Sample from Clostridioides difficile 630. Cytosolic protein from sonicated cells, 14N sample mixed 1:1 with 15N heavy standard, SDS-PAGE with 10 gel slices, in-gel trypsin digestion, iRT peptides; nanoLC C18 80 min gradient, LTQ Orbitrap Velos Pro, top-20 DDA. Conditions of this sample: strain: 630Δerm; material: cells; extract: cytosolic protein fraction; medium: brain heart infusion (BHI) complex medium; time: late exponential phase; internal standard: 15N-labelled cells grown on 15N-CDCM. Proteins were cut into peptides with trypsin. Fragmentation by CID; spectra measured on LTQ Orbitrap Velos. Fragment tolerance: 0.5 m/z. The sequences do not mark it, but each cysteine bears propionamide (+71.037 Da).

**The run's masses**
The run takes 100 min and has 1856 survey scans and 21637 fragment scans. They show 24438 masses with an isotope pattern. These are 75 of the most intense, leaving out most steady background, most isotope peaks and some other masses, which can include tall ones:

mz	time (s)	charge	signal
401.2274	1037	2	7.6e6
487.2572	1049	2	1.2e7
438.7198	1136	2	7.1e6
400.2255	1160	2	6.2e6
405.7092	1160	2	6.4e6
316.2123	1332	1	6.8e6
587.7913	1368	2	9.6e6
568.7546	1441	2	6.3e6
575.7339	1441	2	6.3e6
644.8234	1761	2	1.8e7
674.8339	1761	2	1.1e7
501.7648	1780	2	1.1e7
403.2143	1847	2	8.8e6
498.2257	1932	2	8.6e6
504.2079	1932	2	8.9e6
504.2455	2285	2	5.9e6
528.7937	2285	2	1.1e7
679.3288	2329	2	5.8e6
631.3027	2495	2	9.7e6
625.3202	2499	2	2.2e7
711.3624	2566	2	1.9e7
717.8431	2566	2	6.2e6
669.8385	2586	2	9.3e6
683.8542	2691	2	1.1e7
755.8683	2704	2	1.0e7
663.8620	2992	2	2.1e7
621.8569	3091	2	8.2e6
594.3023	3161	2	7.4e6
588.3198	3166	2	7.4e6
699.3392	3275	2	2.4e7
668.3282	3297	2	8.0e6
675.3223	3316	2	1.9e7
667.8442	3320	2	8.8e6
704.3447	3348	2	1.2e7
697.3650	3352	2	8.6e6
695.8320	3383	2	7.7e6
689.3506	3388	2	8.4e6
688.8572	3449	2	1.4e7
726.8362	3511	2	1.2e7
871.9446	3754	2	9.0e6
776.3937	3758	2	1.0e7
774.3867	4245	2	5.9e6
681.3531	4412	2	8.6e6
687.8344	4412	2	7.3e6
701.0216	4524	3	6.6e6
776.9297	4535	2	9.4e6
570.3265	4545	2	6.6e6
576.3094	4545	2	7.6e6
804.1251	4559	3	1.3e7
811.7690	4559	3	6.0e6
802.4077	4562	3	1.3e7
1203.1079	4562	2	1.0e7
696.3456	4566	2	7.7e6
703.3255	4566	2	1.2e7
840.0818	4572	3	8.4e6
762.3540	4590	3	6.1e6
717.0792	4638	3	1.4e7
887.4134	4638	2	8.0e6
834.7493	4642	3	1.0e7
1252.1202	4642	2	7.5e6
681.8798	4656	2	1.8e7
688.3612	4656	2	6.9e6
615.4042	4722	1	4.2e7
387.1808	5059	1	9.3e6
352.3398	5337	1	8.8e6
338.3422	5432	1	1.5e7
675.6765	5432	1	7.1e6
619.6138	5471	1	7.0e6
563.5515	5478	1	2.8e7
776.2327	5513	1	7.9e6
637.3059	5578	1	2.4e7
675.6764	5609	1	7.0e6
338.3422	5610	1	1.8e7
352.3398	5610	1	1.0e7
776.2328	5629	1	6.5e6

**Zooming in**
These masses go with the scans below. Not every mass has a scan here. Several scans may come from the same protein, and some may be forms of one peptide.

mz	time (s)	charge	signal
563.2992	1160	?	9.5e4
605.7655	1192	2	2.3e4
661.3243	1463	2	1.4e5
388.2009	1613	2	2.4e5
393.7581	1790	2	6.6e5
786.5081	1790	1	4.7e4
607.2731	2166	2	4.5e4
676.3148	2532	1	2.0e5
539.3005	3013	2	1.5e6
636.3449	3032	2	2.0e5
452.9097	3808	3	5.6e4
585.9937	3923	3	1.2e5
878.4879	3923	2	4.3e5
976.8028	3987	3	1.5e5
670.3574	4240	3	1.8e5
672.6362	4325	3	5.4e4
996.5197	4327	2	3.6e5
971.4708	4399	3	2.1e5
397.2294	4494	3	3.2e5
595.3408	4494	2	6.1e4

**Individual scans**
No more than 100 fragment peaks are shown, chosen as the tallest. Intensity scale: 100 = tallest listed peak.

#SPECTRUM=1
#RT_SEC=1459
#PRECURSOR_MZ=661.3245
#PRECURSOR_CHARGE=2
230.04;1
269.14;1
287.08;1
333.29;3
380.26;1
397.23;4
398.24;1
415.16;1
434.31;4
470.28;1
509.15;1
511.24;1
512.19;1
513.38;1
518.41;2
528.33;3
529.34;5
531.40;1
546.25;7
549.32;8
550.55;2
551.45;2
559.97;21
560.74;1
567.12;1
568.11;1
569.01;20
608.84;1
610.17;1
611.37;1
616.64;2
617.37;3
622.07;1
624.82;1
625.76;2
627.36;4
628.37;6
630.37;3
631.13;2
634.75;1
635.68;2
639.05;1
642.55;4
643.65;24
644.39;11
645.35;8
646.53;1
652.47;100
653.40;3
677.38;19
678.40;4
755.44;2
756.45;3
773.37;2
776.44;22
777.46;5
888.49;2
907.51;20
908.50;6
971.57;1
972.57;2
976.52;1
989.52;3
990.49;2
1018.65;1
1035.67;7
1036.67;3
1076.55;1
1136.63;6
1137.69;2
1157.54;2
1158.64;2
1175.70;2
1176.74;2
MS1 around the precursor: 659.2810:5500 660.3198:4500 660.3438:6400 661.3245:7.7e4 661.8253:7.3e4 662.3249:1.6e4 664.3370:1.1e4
Fragment assignments:
333.29 → y3
397.23 → b4-H2O
434.31 → y4
528.33 → b5-H2O
529.34 → b5-NH3
546.25 → b5
549.32 → y5
559.97 → y10-H2O++
569.01 → y10++
625.76 → y11++
627.36 → b6-H2O
628.37 → b6-NH3
645.35 → b6
646.53 → b6 M+1
652.47 → precursor-H2O++
677.38 → y6
678.40 → y6 M+1
756.45 → b7-NH3
773.37 → b7
776.44 → y7
777.46 → y7 M+1
888.49 → b8
907.51 → y8
908.50 → y8 M+1
989.52 → b9
990.49 → b9 M+1
1035.67 → y9
1036.67 → y9 M+1
1136.63 → y10
1137.69 → y10 M+1
1157.54 → b11-H2O
1158.64 → b11-NH3
Plausible peptides:
#1 ANTQMVQDTSVK (99%)

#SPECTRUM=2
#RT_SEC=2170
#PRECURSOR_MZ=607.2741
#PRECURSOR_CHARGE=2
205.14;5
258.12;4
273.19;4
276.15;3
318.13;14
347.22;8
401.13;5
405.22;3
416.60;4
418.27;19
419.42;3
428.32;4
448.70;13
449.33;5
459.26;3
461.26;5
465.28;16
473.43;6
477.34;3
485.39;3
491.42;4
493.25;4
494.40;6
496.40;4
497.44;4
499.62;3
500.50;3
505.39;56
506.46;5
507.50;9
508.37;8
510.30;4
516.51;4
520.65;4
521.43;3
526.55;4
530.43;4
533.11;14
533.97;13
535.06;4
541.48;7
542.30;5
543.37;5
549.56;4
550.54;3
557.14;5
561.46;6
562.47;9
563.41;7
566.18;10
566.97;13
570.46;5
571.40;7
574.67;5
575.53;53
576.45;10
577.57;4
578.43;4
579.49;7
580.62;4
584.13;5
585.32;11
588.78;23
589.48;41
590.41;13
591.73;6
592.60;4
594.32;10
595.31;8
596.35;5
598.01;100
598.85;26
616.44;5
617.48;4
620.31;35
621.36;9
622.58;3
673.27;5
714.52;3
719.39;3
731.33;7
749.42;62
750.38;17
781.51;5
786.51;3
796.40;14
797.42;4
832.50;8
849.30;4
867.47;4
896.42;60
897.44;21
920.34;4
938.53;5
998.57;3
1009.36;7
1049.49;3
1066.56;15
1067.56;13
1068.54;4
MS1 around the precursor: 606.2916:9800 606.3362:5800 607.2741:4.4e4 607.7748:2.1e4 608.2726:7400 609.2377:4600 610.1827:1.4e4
Fragment assignments:
205.14 → b2
276.15 → y2
318.13 → b3
347.22 → y3
418.27 → y4
419.42 → y4 M+1
448.70 → y8++
465.28 → b4
505.39 → y9++
594.32 → b5
598.01 → precursor-H2O++
620.31 → y6
621.36 → y6 M+1
731.33 → y7-H2O
749.42 → y7
750.38 → y7 M+1
796.40 → b7
797.42 → b7 M+1
867.47 → b8
896.42 → y8
897.44 → y8 M+1
920.34 → b9-H2O
938.53 → b9
1066.56 → y10
Plausible peptides:
#1 FGLM[Oxidation]ESDAAEK (99%)

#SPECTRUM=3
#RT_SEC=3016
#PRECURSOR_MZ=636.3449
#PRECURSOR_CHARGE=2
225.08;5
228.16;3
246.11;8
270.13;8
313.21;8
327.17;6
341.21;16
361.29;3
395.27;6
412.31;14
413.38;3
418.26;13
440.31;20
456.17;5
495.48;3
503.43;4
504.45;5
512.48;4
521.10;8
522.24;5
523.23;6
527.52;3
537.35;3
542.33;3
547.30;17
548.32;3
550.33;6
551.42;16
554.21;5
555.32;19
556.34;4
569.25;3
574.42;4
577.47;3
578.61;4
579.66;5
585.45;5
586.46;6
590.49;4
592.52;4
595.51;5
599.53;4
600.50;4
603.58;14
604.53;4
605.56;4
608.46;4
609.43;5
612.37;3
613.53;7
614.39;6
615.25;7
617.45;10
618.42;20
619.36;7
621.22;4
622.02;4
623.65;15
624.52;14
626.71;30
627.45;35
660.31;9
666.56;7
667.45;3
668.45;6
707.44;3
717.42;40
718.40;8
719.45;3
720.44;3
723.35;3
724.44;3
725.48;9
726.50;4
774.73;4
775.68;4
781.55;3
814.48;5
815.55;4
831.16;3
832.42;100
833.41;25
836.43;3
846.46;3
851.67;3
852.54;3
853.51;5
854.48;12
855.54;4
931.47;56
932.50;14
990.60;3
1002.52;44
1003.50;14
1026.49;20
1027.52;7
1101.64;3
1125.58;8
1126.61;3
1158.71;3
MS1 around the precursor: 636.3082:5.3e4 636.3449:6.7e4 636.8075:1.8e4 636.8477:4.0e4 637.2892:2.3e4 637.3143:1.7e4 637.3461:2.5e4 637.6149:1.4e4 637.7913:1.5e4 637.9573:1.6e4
Fragment assignments:
228.16 → y2-H2O
246.11 → y2
270.13 → b3
313.21 → a4
341.21 → b4
361.29 → y3
412.31 → a5
418.26 → y4
440.31 → b5
537.35 → b6-H2O
547.30 → y5
548.32 → y5 M+1
551.42 → y11++
555.32 → b6
556.34 → b6 M+1
612.37 → b7
627.45 → precursor-H2O++
660.31 → y6
707.44 → b8-H2O
717.42 → y7
718.40 → y7 M+1
725.48 → b8
726.50 → b8 M+1
814.48 → y8-H2O
815.55 → y8-H2O M+1
832.42 → y8
833.41 → y8 M+1
836.43 → b9-H2O
854.48 → b9
855.54 → b9 M+1
931.47 → y9
932.50 → y9 M+1
1002.52 → y10
1003.50 → y10 M+1
1026.49 → b11
1027.52 → b11 M+1
1101.64 → y11
1125.58 → b12
1126.61 → b12 M+1
1158.71 → y12
Plausible peptides:
#1 LGVAVDGIEGDVK (99%)

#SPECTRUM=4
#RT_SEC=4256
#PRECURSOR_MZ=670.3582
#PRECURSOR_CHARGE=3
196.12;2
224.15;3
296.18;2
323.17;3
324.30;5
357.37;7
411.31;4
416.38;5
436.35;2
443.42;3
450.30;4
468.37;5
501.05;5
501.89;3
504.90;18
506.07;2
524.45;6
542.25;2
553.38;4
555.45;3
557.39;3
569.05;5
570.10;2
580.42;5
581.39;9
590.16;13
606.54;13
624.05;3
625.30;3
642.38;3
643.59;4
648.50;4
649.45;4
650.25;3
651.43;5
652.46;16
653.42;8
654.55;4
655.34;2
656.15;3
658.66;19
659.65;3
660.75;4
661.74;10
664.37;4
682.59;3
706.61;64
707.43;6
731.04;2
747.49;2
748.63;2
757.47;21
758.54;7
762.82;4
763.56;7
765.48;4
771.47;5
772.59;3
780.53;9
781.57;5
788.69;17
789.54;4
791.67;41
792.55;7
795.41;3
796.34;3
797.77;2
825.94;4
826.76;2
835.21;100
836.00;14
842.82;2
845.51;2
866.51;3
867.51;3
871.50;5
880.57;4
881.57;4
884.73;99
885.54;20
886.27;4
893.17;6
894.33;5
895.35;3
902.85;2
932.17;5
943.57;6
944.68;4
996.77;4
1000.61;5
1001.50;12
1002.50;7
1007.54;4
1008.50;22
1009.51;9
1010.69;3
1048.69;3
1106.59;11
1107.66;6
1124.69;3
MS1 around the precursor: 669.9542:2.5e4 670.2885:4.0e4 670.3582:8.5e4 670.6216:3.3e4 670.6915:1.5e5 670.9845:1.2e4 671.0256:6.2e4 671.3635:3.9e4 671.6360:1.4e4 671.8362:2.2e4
Fragment assignments:
416.38 → y4
581.39 → b6-NH3
590.16 → y16+++
606.54 → y10++
652.46 → b7-NH3
653.42 → b7-NH3 M+1
661.74 → y11-H2O++
706.61 → y12++
757.47 → y7
758.54 → y7 M+1
780.53 → b8-H2O
781.57 → b8-H2O M+1
788.69 → b14-H2O++
791.67 → y14++
835.21 → y15++
884.73 → y16++
1048.69 → y9
1106.59 → b10-H2O
1107.66 → b10-H2O M+1
1124.69 → b10
Plausible peptides:
#1 QIVSGIAEYYKPEDLVGK (99%)

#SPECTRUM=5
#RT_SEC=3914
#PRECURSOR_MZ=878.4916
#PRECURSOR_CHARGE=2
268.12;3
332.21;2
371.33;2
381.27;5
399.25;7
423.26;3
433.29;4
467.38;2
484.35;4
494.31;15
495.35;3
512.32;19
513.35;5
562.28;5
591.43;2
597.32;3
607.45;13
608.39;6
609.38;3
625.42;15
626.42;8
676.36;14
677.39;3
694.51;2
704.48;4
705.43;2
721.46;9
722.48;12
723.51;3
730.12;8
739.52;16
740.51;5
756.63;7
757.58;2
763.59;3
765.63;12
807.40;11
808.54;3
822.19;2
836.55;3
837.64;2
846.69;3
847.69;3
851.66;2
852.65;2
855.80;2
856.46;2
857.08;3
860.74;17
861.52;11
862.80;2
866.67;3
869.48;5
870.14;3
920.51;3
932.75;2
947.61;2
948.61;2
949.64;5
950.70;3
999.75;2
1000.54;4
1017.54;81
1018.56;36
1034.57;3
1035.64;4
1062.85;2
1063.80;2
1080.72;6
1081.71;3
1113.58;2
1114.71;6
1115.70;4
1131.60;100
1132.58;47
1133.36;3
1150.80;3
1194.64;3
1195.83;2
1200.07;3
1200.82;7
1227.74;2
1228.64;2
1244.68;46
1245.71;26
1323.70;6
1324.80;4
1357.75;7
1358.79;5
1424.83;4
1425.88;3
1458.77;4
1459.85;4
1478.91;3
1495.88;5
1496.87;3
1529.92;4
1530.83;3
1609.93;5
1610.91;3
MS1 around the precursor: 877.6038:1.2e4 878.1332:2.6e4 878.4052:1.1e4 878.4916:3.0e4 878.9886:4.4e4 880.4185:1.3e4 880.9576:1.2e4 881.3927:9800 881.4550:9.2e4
Fragment assignments:
332.21 → y3
371.33 → a4
381.27 → b4-H2O
399.25 → b4
433.29 → y4
484.35 → a5
494.31 → b5-H2O
512.32 → b5
513.35 → b5 M+1
562.28 → y5
607.45 → b6-H2O
625.42 → b6
676.36 → y6
677.39 → y6 M+1
721.46 → b7-H2O
722.48 → b7-NH3
723.51 → b7-NH3 M+1
730.12 → y13++
739.52 → b7
740.51 → b7 M+1
765.63 → y14++
807.40 → y7
836.55 → b8
869.48 → precursor-H2O++
920.51 → y8
949.64 → b9
950.70 → b9 M+1
1000.54 → y9-NH3
1017.54 → y9
1018.56 → y9 M+1
1080.72 → b10
1081.71 → b10 M+1
1113.58 → y10-H2O
1131.60 → y10
1132.58 → y10 M+1
1194.64 → b11
1195.83 → b11 M+1
1244.68 → y11
1245.71 → y11 M+1
1323.70 → b12
1324.80 → b12 M+1
1357.75 → y12
1358.79 → y12 M+1
1424.83 → b13
1425.88 → b13 M+1
1458.77 → y13
1459.85 → y13 M+1
1478.91 → b14-NH3
1495.88 → b14
1496.87 → b14 M+1
1529.92 → y14
1530.83 → y14 M+1
1609.93 → b15
1610.91 → b15 M+1
Plausible peptides:
#1 IIATLINPIMNETANK (90%)

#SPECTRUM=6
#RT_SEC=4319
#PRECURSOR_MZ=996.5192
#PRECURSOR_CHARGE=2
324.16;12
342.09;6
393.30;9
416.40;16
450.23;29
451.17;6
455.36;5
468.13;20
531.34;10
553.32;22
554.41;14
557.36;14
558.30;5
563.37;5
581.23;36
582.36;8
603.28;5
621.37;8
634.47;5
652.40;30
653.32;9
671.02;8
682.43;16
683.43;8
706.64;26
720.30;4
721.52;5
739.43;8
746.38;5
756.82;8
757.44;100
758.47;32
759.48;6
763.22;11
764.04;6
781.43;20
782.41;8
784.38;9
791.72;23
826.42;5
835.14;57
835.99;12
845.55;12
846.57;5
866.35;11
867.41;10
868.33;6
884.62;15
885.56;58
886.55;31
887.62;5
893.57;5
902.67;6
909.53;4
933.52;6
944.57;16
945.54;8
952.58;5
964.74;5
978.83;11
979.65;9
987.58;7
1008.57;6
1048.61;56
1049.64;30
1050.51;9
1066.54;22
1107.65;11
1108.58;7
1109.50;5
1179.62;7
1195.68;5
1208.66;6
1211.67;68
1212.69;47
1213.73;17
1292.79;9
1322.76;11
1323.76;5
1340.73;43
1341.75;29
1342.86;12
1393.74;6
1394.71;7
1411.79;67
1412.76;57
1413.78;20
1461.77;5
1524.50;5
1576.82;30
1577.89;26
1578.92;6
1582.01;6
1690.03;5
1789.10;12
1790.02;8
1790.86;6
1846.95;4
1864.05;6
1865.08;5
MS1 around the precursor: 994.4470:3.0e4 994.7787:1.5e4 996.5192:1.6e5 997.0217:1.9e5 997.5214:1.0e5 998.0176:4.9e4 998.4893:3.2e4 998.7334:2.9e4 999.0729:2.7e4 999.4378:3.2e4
Compared with scan 4, the neutral mass is about 17.03 Da lighter. Shared peaks include that scan's y4, y7, y9, y12++, y14++, y15++ and y16++. Shifted by that mass: scan 4's b10 to 1107.65.
Fragment assignments:
324.16 → b3
393.30 → b4-H2O
416.40 → y4
450.23 → b5-H2O
468.13 → b5
531.34 → y5
553.32 → a6
563.37 → b6-H2O
581.23 → b6
582.36 → b6 M+1
634.47 → b7-H2O
652.40 → b7
653.32 → b7 M+1
671.02 → y11++
706.64 → y12++
739.43 → y7-H2O
757.44 → y7
758.47 → y7 M+1
763.22 → y13++
781.43 → b8
782.41 → b8 M+1
791.72 → y14++
835.14 → y15++
845.55 → b15++
884.62 → y16++
885.56 → y8
886.55 → y8 M+1
944.57 → b9
945.54 → b9 M+1
987.58 → precursor-H2O++
1048.61 → y9
1049.64 → y9 M+1
1107.65 → b10
1108.58 → b10 M+1
1211.67 → y10
1212.69 → y10 M+1
1322.76 → y11-H2O
1340.73 → y11
1341.75 → y11 M+1
1393.74 → y12-H2O
1394.71 → y12-NH3
1411.79 → y12
1412.76 → y12 M+1
1461.77 → b13
1576.82 → b14
1577.89 → b14 M+1
1864.05 → y17-NH3
1865.08 → y17-NH3 M+1
Plausible peptides:
#1 [Gln->pyro-Glu]-QIVSGIAEYYKPEDLVGK (99%)

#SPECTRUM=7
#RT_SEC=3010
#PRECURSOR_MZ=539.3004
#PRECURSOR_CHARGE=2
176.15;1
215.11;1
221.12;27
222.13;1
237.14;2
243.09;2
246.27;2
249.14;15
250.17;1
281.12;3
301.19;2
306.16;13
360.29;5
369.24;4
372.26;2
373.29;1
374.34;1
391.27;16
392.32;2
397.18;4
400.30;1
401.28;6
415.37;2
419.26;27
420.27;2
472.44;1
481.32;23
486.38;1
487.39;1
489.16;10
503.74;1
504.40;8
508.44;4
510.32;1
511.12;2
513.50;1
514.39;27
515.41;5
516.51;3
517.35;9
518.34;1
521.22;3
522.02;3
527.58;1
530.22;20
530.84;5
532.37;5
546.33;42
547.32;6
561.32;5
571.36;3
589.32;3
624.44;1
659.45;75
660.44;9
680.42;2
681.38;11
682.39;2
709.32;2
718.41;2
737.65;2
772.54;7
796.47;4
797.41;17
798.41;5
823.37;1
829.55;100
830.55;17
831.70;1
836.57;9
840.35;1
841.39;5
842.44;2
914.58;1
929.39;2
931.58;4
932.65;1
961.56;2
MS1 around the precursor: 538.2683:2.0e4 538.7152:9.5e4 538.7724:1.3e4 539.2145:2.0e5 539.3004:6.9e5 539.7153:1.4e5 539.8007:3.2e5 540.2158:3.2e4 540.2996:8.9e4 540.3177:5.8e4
Fragment assignments:
221.12 → a2
249.14 → b2
306.16 → b3
360.29 → y3
391.27 → a4
401.28 → b4-H2O
419.26 → b4
420.27 → b4 M+1
489.16 → y4 or y9++
504.40 → a5
514.39 → b5-H2O
515.41 → b5-H2O M+1
530.22 → precursor-H2O++
532.37 → b5
546.33 → y5
547.32 → y5 M+1
571.36 → b6-H2O
589.32 → b6
659.45 → y6
660.44 → y6 M+1
772.54 → y7
829.55 → y8
830.55 → y8 M+1
931.58 → b9
932.65 → b9 M+1
Plausible peptides:
#1 TFGLIGENVK (99%)

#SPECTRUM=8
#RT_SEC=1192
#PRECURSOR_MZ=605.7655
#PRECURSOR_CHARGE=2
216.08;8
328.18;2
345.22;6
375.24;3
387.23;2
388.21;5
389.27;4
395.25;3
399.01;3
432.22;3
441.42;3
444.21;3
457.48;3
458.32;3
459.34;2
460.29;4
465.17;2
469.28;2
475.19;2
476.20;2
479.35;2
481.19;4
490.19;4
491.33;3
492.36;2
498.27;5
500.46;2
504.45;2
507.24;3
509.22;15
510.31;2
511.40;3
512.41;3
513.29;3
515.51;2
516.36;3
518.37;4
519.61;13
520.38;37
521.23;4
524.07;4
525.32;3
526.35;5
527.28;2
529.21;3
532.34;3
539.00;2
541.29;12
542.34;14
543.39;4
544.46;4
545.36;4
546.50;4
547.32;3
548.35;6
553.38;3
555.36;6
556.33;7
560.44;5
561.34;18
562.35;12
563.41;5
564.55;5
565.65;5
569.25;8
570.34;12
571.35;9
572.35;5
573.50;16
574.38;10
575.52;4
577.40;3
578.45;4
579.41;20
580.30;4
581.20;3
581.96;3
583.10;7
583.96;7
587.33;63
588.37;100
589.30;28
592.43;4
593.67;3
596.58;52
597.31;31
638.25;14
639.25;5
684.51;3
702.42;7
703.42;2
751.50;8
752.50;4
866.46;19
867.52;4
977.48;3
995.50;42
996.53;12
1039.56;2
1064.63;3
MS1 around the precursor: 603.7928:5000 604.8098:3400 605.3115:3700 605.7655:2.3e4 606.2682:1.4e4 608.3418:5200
Fragment assignments:
216.08 → b2
328.18 → b3-NH3
345.22 → b3
395.25 → y3
432.22 → a4
460.29 → b4
509.22 → y4
510.31 → y4 M+1
555.36 → b5-H2O
556.33 → b5-NH3
573.50 → b5
596.58 → precursor-H2O++
638.25 → y5
639.25 → y5 M+1
702.42 → b6
703.42 → b6 M+1
751.50 → y6
752.50 → y6 M+1
866.46 → y7
867.52 → y7 M+1
977.48 → y8-H2O
995.50 → y8
996.53 → y8 M+1
Plausible peptides:
#1 SQEDLENM[Oxidation]TK (99%)

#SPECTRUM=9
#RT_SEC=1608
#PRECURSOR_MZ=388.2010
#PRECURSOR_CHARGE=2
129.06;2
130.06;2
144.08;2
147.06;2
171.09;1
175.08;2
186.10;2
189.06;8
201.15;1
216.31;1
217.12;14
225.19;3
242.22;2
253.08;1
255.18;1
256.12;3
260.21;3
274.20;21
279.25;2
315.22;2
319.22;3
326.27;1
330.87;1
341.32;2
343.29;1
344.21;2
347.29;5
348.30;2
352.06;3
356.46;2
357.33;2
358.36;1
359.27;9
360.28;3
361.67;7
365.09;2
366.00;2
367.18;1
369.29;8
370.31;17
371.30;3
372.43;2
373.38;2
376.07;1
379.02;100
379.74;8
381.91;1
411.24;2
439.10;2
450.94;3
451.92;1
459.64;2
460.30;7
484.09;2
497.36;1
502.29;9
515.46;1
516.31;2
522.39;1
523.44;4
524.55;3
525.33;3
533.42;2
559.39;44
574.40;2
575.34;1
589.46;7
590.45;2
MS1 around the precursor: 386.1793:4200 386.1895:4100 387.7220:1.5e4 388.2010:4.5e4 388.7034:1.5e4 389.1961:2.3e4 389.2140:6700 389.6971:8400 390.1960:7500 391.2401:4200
Fragment assignments:
175.08 → y1
189.06 → a2
217.12 → b2
256.12 → b3-H2O
274.20 → y2 or b3
359.27 → a4
369.29 → b4-H2O
379.02 → precursor-H2O++
502.29 → b5 or y4
559.39 → y5
Plausible peptides:
#1 DTGIDVR (95%)

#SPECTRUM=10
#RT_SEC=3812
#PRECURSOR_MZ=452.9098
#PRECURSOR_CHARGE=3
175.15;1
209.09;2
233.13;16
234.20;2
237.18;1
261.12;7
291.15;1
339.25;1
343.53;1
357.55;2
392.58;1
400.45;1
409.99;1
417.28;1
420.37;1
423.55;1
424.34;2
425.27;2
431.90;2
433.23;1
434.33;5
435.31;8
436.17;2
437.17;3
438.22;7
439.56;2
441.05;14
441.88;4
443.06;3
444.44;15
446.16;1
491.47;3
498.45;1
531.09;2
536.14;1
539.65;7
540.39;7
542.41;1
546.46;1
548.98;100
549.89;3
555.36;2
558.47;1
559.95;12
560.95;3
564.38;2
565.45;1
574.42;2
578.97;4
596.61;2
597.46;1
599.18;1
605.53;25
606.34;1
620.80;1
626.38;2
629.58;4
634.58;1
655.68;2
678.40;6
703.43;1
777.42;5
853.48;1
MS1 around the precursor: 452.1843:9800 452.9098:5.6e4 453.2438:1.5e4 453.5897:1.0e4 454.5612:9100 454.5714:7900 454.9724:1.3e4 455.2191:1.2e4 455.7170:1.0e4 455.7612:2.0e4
Fragment assignments:
233.13 → a2
261.12 → b2
438.22 → y4
491.47 → y9++
548.98 → y10++
605.53 → y11++
626.38 → y6
Plausible peptides:
#1 FLDKLNSTFGSK (99%)

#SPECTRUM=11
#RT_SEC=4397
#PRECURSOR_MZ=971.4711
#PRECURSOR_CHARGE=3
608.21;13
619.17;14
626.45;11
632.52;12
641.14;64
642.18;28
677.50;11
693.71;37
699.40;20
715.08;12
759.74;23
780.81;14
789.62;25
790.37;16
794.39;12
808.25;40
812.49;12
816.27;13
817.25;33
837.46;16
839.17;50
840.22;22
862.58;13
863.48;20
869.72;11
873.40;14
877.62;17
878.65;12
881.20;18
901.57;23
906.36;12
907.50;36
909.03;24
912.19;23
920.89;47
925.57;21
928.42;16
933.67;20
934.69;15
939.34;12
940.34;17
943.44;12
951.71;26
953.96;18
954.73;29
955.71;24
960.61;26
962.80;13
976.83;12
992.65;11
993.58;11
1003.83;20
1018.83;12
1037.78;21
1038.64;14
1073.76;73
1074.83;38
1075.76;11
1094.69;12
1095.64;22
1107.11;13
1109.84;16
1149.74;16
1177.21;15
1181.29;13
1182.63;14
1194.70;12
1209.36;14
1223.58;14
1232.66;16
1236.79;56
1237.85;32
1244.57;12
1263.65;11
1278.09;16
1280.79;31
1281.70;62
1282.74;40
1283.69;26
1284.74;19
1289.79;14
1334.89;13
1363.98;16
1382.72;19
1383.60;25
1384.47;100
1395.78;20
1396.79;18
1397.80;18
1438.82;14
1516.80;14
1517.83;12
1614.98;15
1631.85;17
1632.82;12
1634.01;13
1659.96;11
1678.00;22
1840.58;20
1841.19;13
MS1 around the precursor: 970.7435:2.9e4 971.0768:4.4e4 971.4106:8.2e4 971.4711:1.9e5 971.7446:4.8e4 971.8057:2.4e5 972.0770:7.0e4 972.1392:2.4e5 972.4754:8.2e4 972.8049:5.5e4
Fragment assignments:
619.17 → y11++
677.50 → y6
789.62 → b16++
839.17 → b17++
877.62 → y8
878.65 → y8 M+1
920.89 → b18++
976.83 → y9
1018.83 → b20++
1073.76 → y10
1074.83 → y10 M+1
1232.66 → b13
1236.79 → y11
1237.85 → y11 M+1
Plausible peptides:
#1 IAGANASGDNLTFESEVYPVSLDAMNVK (90%)

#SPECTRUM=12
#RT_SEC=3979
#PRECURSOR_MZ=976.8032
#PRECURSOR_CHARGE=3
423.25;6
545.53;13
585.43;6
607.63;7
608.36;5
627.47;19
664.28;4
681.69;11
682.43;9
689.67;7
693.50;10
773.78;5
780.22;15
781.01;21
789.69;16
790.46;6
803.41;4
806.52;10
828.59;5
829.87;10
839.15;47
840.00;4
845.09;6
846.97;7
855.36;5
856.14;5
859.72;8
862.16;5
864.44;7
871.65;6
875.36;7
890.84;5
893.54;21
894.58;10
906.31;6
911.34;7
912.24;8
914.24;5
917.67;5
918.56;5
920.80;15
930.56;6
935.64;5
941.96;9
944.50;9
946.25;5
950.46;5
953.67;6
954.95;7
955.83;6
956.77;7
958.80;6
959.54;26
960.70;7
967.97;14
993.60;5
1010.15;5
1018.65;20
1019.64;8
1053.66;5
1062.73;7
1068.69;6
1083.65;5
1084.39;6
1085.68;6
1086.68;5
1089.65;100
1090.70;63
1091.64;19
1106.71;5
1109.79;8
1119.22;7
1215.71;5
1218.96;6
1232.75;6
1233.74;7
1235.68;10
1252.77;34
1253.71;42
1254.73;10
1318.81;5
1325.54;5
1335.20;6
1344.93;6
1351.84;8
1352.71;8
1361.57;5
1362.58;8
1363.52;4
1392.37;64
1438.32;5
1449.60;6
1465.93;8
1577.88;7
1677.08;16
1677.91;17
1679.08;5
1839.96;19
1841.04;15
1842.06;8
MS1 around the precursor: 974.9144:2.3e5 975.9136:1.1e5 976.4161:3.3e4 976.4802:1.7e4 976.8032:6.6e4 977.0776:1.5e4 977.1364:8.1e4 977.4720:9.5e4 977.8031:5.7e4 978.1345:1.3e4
Relative to scan 11, the neutral mass is about 16.00 Da heavier. Shared peaks include scan 11's b13, b16++, b17++, b18++ and b20++. Moved by the same mass: that scan's y6 to 693.50, y8 to 893.54, y10 to 1089.65, y11 to 1252.77.
Fragment assignments:
545.53 → y10++
585.43 → b7
681.69 → b14++
693.50 → y6
789.69 → b16++
806.52 → y7
839.15 → b17++
893.54 → y8
894.58 → y8 M+1
920.80 → b18++
1018.65 → b20++
1068.69 → b12-NH3
1085.68 → b12
1089.65 → y10
1090.70 → y10 M+1
1109.79 → b22-H2O++
1215.71 → b13-NH3
1232.75 → b13
1235.68 → y11-NH3
1252.77 → y11
1351.84 → y12
1352.71 → y12 M+1
1577.88 → b16
1839.96 → b18
1841.04 → b18 M+1
Plausible peptides:
#1 IAGANASGDNLTFESEVYPVSLDAM[Oxidation]NVK (90%)

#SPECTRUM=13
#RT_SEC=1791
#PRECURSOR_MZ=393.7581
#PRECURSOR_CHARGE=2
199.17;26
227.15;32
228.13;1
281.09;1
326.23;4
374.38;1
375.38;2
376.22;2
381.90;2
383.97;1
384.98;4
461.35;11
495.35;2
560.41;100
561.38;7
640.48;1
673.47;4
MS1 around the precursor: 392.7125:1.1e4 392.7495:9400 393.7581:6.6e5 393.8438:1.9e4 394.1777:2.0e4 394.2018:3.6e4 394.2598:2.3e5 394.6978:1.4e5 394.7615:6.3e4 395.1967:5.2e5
Fragment assignments:
199.17 → a2
227.15 → b2
326.23 → b3
374.38 → y3
384.98 → precursor-H2O++
461.35 → y4
560.41 → y5
561.38 → y5 M+1
640.48 → b6
673.47 → y6
Plausible peptides:
#1 LLVSQVK (98%)

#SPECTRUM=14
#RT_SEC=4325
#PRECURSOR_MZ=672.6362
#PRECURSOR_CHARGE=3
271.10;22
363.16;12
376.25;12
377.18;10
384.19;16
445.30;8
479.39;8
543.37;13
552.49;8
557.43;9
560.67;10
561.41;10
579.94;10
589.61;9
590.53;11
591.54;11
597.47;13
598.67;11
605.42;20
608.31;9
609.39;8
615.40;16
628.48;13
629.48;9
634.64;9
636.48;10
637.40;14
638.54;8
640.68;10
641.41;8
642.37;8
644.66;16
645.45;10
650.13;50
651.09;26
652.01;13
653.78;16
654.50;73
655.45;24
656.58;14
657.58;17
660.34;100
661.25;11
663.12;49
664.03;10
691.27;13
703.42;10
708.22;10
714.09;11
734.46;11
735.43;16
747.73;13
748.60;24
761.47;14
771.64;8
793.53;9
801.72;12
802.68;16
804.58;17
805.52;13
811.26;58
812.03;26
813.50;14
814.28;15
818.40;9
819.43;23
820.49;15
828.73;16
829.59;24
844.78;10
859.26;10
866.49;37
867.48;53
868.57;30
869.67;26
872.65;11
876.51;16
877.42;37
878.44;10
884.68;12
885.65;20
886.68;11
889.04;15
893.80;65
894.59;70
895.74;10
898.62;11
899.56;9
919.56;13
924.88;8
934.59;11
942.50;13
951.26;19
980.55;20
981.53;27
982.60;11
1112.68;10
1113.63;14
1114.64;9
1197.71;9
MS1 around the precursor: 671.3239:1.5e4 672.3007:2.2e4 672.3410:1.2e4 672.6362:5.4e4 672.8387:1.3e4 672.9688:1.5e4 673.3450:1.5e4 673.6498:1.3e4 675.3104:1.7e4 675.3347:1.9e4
Fragment assignments: no assignments
Plausible peptides: unknown

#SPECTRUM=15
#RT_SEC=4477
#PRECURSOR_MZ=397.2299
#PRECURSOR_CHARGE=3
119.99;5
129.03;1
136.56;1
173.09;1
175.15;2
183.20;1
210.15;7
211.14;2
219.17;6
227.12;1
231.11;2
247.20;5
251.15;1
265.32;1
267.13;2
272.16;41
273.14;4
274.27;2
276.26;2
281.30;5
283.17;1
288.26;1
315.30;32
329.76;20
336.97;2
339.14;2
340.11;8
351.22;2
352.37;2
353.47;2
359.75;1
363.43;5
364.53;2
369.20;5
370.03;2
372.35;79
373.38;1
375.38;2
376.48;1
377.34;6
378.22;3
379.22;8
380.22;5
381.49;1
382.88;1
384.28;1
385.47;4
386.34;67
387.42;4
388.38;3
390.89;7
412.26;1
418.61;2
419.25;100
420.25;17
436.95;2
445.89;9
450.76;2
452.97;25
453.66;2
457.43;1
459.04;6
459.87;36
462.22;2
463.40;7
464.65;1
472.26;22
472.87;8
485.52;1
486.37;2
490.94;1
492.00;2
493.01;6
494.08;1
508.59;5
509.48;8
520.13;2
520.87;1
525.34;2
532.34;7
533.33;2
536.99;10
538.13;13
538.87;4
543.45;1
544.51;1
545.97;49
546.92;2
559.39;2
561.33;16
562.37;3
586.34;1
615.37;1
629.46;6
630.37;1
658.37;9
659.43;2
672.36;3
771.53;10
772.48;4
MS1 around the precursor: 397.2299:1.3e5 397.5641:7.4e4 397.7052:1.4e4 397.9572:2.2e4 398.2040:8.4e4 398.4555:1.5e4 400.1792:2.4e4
Fragment assignments:
210.15 → y3++
219.17 → a2
247.20 → b2
272.16 → y2
281.30 → b5++
315.30 → y5++
329.76 → b6++
386.34 → b7++
419.25 → y3
420.25 → y3 M+1
459.87 → b8++
472.26 → y8++
532.34 → y4
533.33 → y4 M+1
536.99 → y9-H2O++
545.97 → y9++
561.33 → b5
562.37 → b5 M+1
629.46 → y5
630.37 → y5 M+1
658.37 → b6
659.43 → b6 M+1
771.53 → b7
772.48 → b7 M+1
Plausible peptides:
#1 VFKGEPLFPR (99%)

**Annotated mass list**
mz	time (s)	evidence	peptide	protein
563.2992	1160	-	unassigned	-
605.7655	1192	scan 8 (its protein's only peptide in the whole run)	SQEDLENM[Oxidation]TK	Diguanylate kinase signaling protein (Q189Q1) (rests on one peptide)
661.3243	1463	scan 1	ANTQMVQDTSVK	Oxidoreductase (Q186H7)
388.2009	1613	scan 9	DTGIDVR	Oxidoreductase (Q186H7)
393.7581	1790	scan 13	LLVSQVK	metG
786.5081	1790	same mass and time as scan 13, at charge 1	LLVSQVK	metG
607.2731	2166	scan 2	FGLM[Oxidation]ESDAAEK	cooS1
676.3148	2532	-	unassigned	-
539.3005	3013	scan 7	TFGLIGENVK	metG
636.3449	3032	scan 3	LGVAVDGIEGDVK	Oxidoreductase (Q186H7)
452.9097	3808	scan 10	FLDKLNSTFGSK	Oxidoreductase (Q186H7)
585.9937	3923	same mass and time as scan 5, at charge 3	IIATLINPIMNETANK	metG
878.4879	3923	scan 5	IIATLINPIMNETANK	metG
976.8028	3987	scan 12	IAGANASGDNLTFESEVYPVSLDAM[Oxidation]NVK	Oxidoreductase (Q186H7)
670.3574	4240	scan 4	QIVSGIAEYYKPEDLVGK	metG
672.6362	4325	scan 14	unassigned	-
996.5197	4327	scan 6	[Gln->pyro-Glu]-QIVSGIAEYYKPEDLVGK	metG
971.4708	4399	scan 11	IAGANASGDNLTFESEVYPVSLDAMNVK	Oxidoreductase (Q186H7)
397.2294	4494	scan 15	VFKGEPLFPR	metG
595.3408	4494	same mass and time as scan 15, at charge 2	VFKGEPLFPR	metG

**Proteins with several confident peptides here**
- Scans 1, 3, 9, 10, 11 and 12: 5 peptides of Oxidoreductase (CD630_16230, Q186H7). These scans cover residues 396-407, 649-668, 693-704 and 748-775 of its 843 residues.
- Scans 4, 5, 6, 7, 13 and 15: 5 peptides of Methionine--tRNA ligase (metG, Q181D9). These scans cover residues 455-470, 491-510, 568-574 and 581-598 of its 645 residues.